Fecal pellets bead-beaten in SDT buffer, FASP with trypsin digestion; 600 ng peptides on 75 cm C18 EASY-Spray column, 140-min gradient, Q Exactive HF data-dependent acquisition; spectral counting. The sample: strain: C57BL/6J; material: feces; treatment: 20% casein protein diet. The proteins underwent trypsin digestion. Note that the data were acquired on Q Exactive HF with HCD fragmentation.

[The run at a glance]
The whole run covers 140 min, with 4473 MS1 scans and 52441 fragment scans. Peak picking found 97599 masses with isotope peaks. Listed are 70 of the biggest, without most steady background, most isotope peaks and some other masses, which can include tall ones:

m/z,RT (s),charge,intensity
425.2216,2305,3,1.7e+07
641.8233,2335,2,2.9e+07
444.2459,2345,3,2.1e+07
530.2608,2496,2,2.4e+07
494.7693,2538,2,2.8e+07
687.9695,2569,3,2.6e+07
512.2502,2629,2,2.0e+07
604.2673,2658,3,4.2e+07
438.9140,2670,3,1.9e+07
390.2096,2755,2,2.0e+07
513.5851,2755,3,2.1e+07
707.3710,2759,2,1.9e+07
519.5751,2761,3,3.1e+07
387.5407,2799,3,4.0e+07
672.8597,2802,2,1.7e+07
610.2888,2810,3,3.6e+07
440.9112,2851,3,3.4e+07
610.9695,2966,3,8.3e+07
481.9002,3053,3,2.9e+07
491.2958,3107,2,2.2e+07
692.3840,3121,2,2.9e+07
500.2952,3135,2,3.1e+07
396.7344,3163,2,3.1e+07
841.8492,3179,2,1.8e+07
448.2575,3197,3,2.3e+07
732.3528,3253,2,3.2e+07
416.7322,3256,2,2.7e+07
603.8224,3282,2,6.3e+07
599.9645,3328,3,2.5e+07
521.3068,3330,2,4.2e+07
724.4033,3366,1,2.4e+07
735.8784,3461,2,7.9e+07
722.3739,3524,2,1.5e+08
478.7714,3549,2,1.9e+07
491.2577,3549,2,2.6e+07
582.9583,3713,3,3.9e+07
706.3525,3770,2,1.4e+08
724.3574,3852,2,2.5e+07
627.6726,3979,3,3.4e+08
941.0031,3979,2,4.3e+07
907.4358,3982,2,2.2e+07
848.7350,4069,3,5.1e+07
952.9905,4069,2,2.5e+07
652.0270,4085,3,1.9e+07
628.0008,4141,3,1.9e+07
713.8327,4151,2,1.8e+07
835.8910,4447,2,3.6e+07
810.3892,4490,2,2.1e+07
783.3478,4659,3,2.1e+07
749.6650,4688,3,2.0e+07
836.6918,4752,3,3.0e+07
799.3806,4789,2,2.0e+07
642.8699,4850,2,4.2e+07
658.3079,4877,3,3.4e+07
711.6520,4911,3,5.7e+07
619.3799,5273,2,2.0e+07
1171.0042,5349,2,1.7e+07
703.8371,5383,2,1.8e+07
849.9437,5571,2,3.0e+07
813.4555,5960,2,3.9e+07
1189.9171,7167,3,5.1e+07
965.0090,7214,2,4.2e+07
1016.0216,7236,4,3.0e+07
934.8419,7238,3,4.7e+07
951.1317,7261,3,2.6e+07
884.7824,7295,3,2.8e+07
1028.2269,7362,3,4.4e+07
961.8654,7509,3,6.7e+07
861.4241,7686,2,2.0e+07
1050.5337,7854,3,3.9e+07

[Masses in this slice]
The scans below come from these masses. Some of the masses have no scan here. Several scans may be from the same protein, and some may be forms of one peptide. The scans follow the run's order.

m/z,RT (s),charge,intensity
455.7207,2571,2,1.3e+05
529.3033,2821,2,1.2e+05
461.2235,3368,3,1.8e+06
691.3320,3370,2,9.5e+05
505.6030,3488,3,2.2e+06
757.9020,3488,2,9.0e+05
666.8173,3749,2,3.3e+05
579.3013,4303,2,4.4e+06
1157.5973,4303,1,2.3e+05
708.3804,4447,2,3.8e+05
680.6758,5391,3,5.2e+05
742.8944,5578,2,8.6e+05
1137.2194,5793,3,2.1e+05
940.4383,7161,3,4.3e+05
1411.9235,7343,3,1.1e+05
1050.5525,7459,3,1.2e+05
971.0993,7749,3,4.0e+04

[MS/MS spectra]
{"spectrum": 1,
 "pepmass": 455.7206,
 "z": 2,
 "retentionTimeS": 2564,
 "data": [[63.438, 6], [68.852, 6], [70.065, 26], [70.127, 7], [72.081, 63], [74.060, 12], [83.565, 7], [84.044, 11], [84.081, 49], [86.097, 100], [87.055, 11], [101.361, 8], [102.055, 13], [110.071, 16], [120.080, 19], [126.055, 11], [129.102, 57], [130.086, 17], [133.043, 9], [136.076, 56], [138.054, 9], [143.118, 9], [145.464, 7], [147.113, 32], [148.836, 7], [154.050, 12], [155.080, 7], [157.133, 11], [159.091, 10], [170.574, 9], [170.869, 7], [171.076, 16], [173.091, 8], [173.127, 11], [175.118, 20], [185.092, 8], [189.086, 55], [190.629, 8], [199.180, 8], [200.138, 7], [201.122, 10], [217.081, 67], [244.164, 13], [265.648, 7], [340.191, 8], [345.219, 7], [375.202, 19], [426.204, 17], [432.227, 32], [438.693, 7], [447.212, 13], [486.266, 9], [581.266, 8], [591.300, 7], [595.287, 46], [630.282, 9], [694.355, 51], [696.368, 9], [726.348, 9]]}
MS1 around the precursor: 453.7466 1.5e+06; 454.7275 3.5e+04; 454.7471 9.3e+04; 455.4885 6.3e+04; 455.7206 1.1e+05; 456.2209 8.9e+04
Candidate: SEVYGPMK (prob. 0.90)
From: Aminopeptidase N (Anpep, P97449, Mus musculus)
Fragment annotation: b2 (217.081), imm(V) (72.081), y1-H2O (129.102), imm(Y) (136.076), a2 (189.086), y6 (694.355), imm(K-NH3) (84.081), y5 (595.287), y4 (432.227), y1 (147.113), imm(P) (70.065), y3 (375.202), y1-NH3 (130.086), p-NH3^2+ (447.212), imm(E) (102.055), imm(E-H2O) (84.044), internal GP (155.080)

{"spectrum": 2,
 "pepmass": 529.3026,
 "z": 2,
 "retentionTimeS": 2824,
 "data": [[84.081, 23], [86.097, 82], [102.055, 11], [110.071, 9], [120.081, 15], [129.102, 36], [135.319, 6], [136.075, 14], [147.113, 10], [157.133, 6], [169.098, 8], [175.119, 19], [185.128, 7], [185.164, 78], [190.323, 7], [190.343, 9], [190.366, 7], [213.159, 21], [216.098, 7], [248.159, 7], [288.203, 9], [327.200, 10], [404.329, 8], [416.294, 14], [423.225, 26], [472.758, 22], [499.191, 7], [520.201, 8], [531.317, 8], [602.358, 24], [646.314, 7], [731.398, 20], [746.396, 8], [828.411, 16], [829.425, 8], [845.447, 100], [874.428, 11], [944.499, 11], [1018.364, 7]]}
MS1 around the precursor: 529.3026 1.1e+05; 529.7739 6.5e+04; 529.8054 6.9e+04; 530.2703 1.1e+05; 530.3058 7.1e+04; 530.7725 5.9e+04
Candidate: LVNEADKLR (prob. 0.99)
From: Aminopeptidase N (Anpep, P97449, Mus musculus)
Fragment annotation: y7 (845.447), imm(L/I) (86.097), a2 (185.164), y7^2+ (423.225), y5 (602.358), imm(K-NH3) (84.081), y8^2+ (472.758), b2 (213.159), y6 (731.398), y1 (175.119), y7-NH3 (828.411), y3 (416.294), y8 (944.499), imm(E) (102.055), b3 (327.200), y2 (288.203), y4 (531.317)

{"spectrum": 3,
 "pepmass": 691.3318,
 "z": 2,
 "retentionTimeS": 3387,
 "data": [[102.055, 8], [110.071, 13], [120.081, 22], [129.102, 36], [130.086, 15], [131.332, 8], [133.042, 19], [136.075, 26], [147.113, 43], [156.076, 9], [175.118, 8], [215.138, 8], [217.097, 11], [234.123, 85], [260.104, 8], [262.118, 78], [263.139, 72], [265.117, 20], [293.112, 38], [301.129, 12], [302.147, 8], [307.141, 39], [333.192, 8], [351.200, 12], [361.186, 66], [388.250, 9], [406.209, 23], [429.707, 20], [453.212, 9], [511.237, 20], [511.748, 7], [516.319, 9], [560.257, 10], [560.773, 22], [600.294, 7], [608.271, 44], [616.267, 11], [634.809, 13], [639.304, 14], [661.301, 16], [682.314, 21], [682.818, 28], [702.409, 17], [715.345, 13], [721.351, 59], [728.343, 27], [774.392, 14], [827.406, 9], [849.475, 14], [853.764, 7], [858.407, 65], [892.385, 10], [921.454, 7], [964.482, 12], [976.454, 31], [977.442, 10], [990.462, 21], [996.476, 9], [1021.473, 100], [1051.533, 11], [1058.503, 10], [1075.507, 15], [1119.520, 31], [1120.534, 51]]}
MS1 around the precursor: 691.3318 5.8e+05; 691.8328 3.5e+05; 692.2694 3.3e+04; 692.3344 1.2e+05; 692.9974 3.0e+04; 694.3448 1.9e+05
Candidate: NFVYHLSDVC[Carbamidomethyl]K (prob. 0.99)
From: Immunoglobulin J chain (Jchain, P01592, Mus musculus)
Fragment annotation: y8 (1021.473), a2 (234.123), b2 (262.118), internal VY (263.139), b3 (361.186), y7 (858.407), y6 (721.351), y9 (1120.534), y5 (608.271), y1 (147.113), y2 (307.141), y1-H2O (129.102), b8 (976.454), p-NH3^2+ (682.818), imm(Y) (136.075), y3 (406.209), imm(F) (120.081), y9^2+ (560.773), p-H2O^2+ (682.314), y7^2+ (429.707), y8^2+ (511.237), imm(C(cam)) (133.042), b5 (661.301), y1-NH3 (130.086), b9 (1075.507), b6 (774.392), imm(H) (110.071), internal YH (301.129), b9-NH3 (1058.503), internal VC[Carbamidomethyl] (260.104), a3 (333.192)

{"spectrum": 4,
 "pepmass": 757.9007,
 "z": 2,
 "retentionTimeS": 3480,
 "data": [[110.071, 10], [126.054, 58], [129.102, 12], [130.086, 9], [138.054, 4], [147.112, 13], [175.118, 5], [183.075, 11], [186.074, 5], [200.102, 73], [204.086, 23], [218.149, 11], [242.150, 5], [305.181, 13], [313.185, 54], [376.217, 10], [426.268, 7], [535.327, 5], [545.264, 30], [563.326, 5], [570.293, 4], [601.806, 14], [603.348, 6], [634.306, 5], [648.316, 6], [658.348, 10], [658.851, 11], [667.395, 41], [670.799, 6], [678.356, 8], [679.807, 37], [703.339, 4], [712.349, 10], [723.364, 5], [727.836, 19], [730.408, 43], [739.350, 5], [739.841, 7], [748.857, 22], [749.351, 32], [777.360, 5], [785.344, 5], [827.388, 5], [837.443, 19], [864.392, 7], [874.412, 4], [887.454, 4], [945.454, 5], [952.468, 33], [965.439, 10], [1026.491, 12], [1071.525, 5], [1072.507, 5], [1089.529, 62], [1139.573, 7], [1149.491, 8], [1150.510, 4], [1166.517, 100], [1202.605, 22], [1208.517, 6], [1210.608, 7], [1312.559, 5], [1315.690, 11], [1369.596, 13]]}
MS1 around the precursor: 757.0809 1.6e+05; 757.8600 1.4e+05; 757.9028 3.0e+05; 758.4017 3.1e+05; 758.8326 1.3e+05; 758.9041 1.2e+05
Candidate: AQIIHDSFNLASAK (prob. 0.99)
From: Aminopeptidase N (Anpep, P97449, Mus musculus)
Fragment annotation: b2 (200.102), y10 (1089.529), b3 (313.185), y9 (952.468), y10^2+ (545.264), y11 (1202.605), y8 (837.443), y11^2+ (601.806), y1 (147.112), y3 (305.181), y1-H2O (129.102), b9 (1026.491), y2 (218.149), y12 (1315.690), y12^2+ isotope (658.851), b2-NH3 (183.075), y4 (376.217), imm(H) (110.071), y12^2+ (658.348), y1-NH3 (130.086), b6 (678.356), b11 (1210.608), b10 (1139.573), b4 (426.268), y6 (603.348), y10-H2O (1071.525), internal QI (242.150), b5 (563.326), y10-NH3 (1072.507), b10^2+ (570.293)

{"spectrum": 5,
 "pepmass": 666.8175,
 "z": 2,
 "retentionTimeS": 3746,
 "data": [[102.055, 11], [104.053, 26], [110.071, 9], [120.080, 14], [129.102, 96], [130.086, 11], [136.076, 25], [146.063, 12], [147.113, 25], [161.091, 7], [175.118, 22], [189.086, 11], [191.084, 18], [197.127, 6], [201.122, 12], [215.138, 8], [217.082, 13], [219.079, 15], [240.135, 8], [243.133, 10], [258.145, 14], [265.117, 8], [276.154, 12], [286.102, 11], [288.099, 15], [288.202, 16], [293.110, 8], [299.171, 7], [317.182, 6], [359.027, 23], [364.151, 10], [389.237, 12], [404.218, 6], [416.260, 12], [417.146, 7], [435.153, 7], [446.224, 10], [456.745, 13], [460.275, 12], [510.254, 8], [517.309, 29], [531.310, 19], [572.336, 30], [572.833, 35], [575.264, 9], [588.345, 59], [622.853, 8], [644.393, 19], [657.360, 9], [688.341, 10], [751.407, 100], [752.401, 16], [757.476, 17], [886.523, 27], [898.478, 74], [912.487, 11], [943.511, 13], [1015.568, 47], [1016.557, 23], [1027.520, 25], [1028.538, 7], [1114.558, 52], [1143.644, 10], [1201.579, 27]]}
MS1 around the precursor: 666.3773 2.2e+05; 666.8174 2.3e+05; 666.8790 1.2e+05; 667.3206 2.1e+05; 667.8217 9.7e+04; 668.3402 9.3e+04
Candidate: MSSEFYATQLR (prob. 0.99)
From: Glutathione hydrolase 1 proenzyme (Ggt1, Q60928, Mus musculus)
Fragment annotation: y6 (751.407), y7 (898.478), y5 (588.345), y9 (1114.558), y4 (517.309), y10 (1201.579), imm(M) (104.053), imm(Y) (136.076), y8 (1027.520), y1 (175.118), a2 (191.084), y2 (288.202), b2 (219.079), b3-H2O (288.099), imm(F) (120.080), internal SE (217.082), y3 (416.260), imm(E) (102.055), internal SE-CO (189.086), internal SEF (364.151), b4 (435.153), b4-H2O (417.146)

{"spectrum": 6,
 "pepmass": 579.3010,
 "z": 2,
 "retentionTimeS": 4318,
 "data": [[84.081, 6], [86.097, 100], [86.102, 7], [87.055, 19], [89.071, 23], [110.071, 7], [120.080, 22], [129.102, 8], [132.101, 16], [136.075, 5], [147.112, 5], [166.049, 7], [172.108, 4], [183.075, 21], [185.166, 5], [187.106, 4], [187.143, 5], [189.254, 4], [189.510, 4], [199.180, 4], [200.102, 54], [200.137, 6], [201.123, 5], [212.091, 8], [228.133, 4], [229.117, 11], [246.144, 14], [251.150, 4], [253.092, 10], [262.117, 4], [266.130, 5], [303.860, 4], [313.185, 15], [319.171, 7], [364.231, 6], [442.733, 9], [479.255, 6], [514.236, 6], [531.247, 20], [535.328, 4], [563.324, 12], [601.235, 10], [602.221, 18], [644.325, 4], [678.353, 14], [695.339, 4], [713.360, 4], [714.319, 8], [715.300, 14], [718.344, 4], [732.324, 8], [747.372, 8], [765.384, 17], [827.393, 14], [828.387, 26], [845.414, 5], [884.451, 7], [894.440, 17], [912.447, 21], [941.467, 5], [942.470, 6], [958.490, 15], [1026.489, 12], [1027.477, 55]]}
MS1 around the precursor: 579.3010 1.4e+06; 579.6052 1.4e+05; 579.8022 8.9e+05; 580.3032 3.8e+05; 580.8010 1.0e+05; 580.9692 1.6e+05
Against scan 4, this peptide measures about 357.20 Da lighter. Shared peaks include that scan's b2, b3, b5, b6 and b9. Moved by the same mass: that scan's y6 to 246.144 (y2 here), y10 to 732.324 (y6 here), y11 to 845.414 (y7 here), y12 to 958.490 (y8 here).
Candidate: AQIIHDSFNL (prob. 0.99)
From: Aminopeptidase N (Anpep, P97449, Mus musculus)
Fragment annotation: imm(L/I) (86.097), b2 (200.102), y7-NH3 (828.387), imm(F) (120.080), b8 (912.447), b2-NH3 (183.075), imm(N) (87.055), b8-H2O (894.440), b7 (765.384), y1 (132.101), y8 (958.490), b3 (313.185), b6 (678.353), y7-H2O (827.393), y6-NH3 (715.300), y2 (246.144), b5 (563.324), b9 (1026.489), y2-NH3 (229.117), internal HD (253.092), y6 (732.324), b7-H2O (747.372), y6-H2O (714.319), imm(H) (110.071), a8 (884.451), internal IIHD (479.255), internal IIH (364.231), y8-NH3 (941.467), y7 (845.414), internal FN (262.117), internal IH (251.150), y2-H2O (228.133), a5 (535.328), a2 (172.108)

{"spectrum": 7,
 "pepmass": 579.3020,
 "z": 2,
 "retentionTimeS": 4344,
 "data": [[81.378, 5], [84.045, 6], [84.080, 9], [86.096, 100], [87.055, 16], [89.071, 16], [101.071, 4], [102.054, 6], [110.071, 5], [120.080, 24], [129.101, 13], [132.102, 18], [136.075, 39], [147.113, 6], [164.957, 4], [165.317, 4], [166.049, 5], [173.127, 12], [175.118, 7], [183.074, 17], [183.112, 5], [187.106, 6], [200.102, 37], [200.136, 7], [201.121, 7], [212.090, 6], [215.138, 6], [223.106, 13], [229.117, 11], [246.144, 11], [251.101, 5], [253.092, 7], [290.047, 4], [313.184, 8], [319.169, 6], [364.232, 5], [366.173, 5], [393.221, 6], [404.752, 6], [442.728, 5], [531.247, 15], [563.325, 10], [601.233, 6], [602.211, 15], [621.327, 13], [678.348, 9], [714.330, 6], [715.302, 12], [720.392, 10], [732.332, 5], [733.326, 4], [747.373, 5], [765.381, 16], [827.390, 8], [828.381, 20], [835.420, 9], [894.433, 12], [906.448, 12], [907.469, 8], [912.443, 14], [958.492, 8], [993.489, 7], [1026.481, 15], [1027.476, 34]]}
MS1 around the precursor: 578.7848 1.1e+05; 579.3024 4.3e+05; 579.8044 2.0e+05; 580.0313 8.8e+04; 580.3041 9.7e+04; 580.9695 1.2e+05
The same precursor as scan 6 and at about the same time. The peaks in common include that scan's b6, b7, b8, b9, y1, y2, y6 and y8.
Candidate: AQIIHDSFNL (prob. 0.99)
From: Aminopeptidase N (Anpep, P97449, Mus musculus)
Fragment annotation: imm(L/I) (86.096), b2 (200.102), imm(F) (120.080), y7-NH3 (828.381), y1 (132.102), b2-NH3 (183.074), b7 (765.381), imm(N) (87.055), b9 (1026.481), b8 (912.443), y6-NH3 (715.302), b8-H2O (894.433), y2-NH3 (229.117), y2 (246.144), b5 (563.325), b6 (678.348), y7-H2O (827.390), b3 (313.184), y8 (958.492), internal HD (253.092), y6-H2O (714.330), y3 (393.221), imm(Q-NH3) (84.045), internal IIH (364.232), b7-H2O (747.373), imm(H) (110.071), internal IHD (366.173), y6 (732.332), imm(Q) (101.071)

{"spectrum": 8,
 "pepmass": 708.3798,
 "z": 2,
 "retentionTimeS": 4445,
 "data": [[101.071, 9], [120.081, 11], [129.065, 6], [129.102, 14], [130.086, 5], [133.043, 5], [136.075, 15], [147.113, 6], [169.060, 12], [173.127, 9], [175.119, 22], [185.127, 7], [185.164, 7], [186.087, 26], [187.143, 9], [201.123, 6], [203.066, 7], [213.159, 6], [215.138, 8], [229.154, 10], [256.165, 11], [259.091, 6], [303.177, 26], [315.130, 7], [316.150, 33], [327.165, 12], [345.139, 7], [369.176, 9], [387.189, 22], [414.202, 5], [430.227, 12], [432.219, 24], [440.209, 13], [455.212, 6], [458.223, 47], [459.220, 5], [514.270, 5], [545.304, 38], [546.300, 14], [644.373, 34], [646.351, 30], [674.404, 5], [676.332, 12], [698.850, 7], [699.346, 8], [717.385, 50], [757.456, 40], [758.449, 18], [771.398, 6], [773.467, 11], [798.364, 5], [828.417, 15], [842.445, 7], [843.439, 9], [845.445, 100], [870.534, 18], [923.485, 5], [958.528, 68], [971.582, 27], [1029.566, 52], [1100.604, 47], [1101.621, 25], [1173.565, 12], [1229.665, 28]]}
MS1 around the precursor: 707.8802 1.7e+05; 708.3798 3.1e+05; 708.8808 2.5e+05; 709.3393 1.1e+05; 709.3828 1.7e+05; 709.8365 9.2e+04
Candidate: KEEALQALTQER (prob. 0.98)
From: PHLDB3 protein (PHLDB3, A5PJD1, Bos taurus)
Fragment annotation: y7 (845.445), y8 (958.528), y9 (1029.566), y6 (717.385), b4 (458.223), y5 (646.351), y3 (432.219), y1 (175.119), b3 (387.189), y7-NH3 (828.417), b4-H2O (440.209), a4 (430.227), internal LT-CO (187.143), imm(Q) (101.071), b3-H2O (369.176), internal LT (215.138), internal AL (185.127), internal EE (259.091)

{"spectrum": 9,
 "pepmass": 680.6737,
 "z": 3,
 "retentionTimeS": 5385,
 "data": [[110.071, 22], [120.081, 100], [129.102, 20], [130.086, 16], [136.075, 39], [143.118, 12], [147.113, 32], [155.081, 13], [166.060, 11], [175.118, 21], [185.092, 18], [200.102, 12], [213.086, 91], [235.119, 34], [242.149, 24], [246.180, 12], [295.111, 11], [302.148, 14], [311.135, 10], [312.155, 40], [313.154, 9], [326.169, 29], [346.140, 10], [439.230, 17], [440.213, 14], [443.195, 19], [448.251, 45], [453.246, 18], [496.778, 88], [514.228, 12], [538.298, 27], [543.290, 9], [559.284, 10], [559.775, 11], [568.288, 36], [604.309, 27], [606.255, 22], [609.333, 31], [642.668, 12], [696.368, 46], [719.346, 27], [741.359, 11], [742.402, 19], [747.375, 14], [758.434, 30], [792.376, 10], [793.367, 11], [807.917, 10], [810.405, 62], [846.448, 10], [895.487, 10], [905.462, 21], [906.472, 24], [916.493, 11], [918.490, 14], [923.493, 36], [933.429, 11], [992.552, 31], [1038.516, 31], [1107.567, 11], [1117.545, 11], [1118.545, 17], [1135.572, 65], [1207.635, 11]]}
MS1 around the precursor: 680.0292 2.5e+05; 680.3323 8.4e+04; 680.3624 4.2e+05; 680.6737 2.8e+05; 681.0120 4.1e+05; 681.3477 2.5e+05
Candidate: IQAQYPGFPDLNSAVTYR (prob. 0.90)
From: Cadherin-related family member 5 (Cdhr5, Q8VHF2, Mus musculus)
Fragment annotation: imm(F) (120.081), internal PD (213.086), y10 (1135.572), y7 (810.405), y6 (696.368), imm(Y) (136.075), y10^2+ (568.288), y8 (923.493), y9 (1038.516), y5 (609.333), internal PDL (326.169), y4 (538.298), b5 (604.309), y8-NH3 (906.472), b2 (242.149), y1 (175.118), b8 (905.462), y8-H2O^2+ (453.246), internal PD-CO (185.092), y10-NH3 (1118.545), y3 (439.230), internal PGF (302.148), internal PDLN (440.213), internal PG (155.081), internal PGFPD (514.228), internal QA (200.102), b7-NH3 (741.359), b10 (1117.545), y10-NH3^2+ (559.775), y10-H2O^2+ (559.284)

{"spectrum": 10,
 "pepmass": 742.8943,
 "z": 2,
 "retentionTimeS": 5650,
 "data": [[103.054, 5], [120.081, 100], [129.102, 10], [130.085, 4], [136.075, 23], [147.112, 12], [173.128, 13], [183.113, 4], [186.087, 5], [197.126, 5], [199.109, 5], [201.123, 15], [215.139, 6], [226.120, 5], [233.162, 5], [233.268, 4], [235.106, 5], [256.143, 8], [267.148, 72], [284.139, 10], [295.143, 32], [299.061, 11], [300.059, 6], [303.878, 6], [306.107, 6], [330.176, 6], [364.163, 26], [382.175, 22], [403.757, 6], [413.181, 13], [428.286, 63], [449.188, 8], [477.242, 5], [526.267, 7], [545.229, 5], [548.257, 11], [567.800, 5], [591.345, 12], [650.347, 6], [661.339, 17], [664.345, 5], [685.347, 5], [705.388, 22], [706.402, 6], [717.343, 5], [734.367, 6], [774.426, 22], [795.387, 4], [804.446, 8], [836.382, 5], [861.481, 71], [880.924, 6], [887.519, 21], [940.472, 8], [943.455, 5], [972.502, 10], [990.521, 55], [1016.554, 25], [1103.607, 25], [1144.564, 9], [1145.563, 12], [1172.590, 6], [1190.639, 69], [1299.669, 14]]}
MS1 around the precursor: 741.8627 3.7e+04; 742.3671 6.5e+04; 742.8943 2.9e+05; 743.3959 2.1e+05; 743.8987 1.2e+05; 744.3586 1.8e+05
Candidate: FFSLEGVNYPALK (prob. 0.99)
From: Cadherin-related family member 5 (Cdhr5, Q8VHF2, Mus musculus)
Fragment annotation: imm(F) (120.081), a2 (267.148), y8 (861.481), y11 (1190.639), y4 (428.286), y9 (990.521), b2 (295.143), b3-H2O (364.163), y10 (1103.607), imm(Y) (136.075), y6 (705.388), b3 (382.175), internal SL (201.123), internal SL-CO (173.128), y1 (147.112), y5 (591.345), y1-H2O (129.102), internal FS (235.106), internal SL-H2O (183.113), y1-NH3 (130.085)

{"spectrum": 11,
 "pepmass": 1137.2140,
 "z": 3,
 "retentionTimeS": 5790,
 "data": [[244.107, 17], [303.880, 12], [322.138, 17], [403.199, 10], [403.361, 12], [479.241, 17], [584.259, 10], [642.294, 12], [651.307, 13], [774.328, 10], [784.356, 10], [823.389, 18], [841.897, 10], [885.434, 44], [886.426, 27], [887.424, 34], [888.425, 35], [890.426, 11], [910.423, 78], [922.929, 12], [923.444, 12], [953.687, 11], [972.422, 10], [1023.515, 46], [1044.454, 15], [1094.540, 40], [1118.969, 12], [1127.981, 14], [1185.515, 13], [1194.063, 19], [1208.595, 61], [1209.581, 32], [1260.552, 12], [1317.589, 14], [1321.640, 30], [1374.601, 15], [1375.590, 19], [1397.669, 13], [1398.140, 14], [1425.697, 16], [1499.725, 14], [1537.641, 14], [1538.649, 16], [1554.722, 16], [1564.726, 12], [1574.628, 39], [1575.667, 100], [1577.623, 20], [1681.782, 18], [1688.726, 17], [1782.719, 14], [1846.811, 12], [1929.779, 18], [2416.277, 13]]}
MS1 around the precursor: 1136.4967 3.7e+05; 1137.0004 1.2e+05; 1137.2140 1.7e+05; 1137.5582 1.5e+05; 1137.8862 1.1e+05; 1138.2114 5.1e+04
Candidate: TN[Deamidated]NWVNRPPTLMEQYNEINAISTAC[Carbamidomethyl]SSGLK (prob. 0.50) / TNN[Deamidated]WVNRPPTLMEQYNEINAISTAC[Carbamidomethyl]SSGLK (prob. 0.25) / something else (prob. 0.25)
The doubt is over which residue is modified.
From: Aminopeptidase N (Anpep, P97449, Mus musculus), if the peptide is right
Fragment annotation (first sequence): y9 (910.423), y12 (1208.595), y10 (1023.515), y11 (1094.540), b7 (886.426), b20^2+ (1194.063), y8 (823.389), b12 (1425.697), b13 (1554.722), b20-NH3^2+ (1185.515), y6 (651.307), y25^2+ (1397.669), y15 (1564.726), b15^2+ (923.444), y8-H2O^2+ (403.199), b14^2+ (841.897)

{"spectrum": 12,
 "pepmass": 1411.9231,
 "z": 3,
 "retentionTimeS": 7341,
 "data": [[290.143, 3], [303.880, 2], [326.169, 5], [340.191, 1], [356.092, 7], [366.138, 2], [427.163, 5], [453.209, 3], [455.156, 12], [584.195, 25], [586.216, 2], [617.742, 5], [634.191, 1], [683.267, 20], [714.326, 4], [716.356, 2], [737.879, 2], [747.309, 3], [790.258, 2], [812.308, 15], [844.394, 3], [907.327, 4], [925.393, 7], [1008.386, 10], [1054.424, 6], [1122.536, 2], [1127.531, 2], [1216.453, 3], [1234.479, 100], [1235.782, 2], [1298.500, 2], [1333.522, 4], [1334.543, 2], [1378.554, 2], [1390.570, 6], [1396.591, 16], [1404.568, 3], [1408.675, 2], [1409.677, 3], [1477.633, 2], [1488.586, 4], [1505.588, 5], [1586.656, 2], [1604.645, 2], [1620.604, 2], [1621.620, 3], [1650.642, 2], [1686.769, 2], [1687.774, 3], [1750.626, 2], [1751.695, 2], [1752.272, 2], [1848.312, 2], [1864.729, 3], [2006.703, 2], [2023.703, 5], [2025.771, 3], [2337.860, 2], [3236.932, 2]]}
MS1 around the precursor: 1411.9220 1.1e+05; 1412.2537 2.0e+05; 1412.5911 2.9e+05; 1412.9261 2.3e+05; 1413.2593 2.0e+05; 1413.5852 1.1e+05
Candidate: C[Pyro-carbamidomethyl]DPVEVELEDQVVTATQSNIC[Carbamidomethyl]NEDDGVPETC[Carbamidomethyl]YMYDR (prob. 0.70) / something else (prob. 0.30)
From: Immunoglobulin J chain (Jchain, P01592, Mus musculus), if the peptide is right
Fragment annotation: y9 (1234.479), b5 (584.195), b6 (683.267), b12 (1396.591), b7 (812.308), b4 (455.156), y7 (1008.386), b8 (925.393), b3 (356.092), y11 (1390.570), b9 (1054.424), internal PVE (326.169), a4 (427.163), y12 (1505.588), y9^2+ (617.742), y16 (2023.703), y10 (1333.522), y6 (907.327), y12-NH3 (1488.586), y9-H2O (1216.453), y13 isotope (1621.620), y5 (747.309), y3 (453.209), y2 (290.143), b13-H2O (1477.633), y13 (1620.604), y16-NH3 (2006.703), b12-H2O (1378.554), y19 (2337.860)

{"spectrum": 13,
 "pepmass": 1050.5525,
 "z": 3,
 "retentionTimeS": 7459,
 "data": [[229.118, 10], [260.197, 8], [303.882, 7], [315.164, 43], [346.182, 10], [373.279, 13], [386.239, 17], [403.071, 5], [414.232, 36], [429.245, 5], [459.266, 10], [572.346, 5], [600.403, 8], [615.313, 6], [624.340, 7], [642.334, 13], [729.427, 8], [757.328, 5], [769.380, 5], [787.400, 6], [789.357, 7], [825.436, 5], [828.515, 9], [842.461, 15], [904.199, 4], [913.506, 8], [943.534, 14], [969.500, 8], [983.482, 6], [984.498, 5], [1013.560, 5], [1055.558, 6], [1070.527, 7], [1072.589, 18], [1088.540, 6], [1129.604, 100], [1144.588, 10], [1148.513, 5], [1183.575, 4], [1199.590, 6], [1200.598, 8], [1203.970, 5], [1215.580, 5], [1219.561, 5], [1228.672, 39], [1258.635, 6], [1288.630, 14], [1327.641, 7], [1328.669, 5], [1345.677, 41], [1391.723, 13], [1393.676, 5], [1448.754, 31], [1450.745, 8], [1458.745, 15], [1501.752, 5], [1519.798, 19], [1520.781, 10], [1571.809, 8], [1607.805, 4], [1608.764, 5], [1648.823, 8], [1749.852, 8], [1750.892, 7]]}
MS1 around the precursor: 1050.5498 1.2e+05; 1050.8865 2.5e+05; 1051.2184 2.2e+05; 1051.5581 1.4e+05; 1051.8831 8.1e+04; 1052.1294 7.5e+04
Candidate: KADVFNMQAESLNISRDVSGEGVQQALLK isolated at M+2 (prob. 0.60) / something else (prob. 0.40)
From: ATP-dependent Clp protease ATP-binding subunit ClpX1 (CLPX) (P0020C11.15, Q6Z7F0, Oryza sativa), if the peptide is right
Fragment annotation: y11 (1129.604), b3 (315.164), y12 (1228.672), b4 (414.232), a4 (386.239), b24^2+ (1288.630), y3 (373.279), y2 (260.197), b15 (1648.823), b7-NH3 (789.357), b23-H2O^2+ (1215.580), y28-NH3^2+ (1501.752)

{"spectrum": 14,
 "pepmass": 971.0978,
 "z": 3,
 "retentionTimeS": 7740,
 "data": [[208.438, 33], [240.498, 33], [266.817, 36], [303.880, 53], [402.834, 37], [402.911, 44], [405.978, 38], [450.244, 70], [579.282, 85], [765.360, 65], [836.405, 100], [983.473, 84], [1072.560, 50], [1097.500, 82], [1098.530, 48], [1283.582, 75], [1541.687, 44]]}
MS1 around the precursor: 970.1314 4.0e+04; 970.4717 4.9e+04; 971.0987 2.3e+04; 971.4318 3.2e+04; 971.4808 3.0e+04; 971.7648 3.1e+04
Candidate: STVYC[Carbamidomethyl]NAIAFGGEEEWNFAWEQFR (prob. 0.90)
From: Aminopeptidase N (Anpep, P97449, Mus musculus)
Fragment annotation: y6 (836.405), y4 (579.282), y7 (983.473), y8 (1097.500), y9 (1283.582), y3 (450.244), y5 (765.360), y11 (1541.687)

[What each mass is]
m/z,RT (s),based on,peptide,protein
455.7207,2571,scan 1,SEVYGPMK,Anpep
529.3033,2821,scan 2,LVNEADKLR,Anpep
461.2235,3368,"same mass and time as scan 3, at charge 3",NFVYHLSDVC[Carbamidomethyl]K,Jchain
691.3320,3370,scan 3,NFVYHLSDVC[Carbamidomethyl]K,Jchain
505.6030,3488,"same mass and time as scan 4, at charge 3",AQIIHDSFNLASAK,Anpep
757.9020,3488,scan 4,AQIIHDSFNLASAK,Anpep
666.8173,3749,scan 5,MSSEFYATQLR,Ggt1
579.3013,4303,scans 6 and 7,AQIIHDSFNL,Anpep
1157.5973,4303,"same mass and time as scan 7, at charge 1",AQIIHDSFNL,Anpep
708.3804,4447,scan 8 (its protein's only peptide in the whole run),KEEALQALTQER,PHLDB3 (rests on one peptide)
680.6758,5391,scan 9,IQAQYPGFPDLNSAVTYR,Cdhr5
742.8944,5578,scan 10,FFSLEGVNYPALK,Cdhr5
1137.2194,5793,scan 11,TN[Deamidated]NWVNRPPTLMEQYNEINAISTAC[Carbamidomethyl]SSGLK (uncertain),"Anpep, if the peptide is right"
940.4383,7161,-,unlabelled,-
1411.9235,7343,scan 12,C[Pyro-carbamidomethyl]DPVEVELEDQVVTATQSNIC[Carbamidomethyl]NEDDGVPETC[Carbamidomethyl]YMYDR (uncertain),"Jchain, if the peptide is right"
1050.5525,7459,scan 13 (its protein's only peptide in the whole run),KADVFNMQAESLNISRDVSGEGVQQALLK isolated at M+2 (uncertain),"ATP-dependent Clp protease ATP-binding subunit ClpX1 (CLPX) (Q6Z7F0), if the peptide is right (rests on one peptide)"
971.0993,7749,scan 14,STVYC[Carbamidomethyl]NAIAFGGEEEWNFAWEQFR,Anpep

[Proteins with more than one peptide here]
- Scans 1, 2, 4, 6, 7 and 14: 5 peptides of Aminopeptidase N (Anpep, P97449, Mus musculus). These scans cover residues 658-671, 711-718, 793-816 and 820-828 of its 966 residues. Scan 11 may belong here too.
- Scans 9 and 10: 2 peptides of Cadherin-related family member 5 (Cdhr5, Q8VHF2, Mus musculus). These scans cover residues 177-189 and 388-405 of its 831 residues.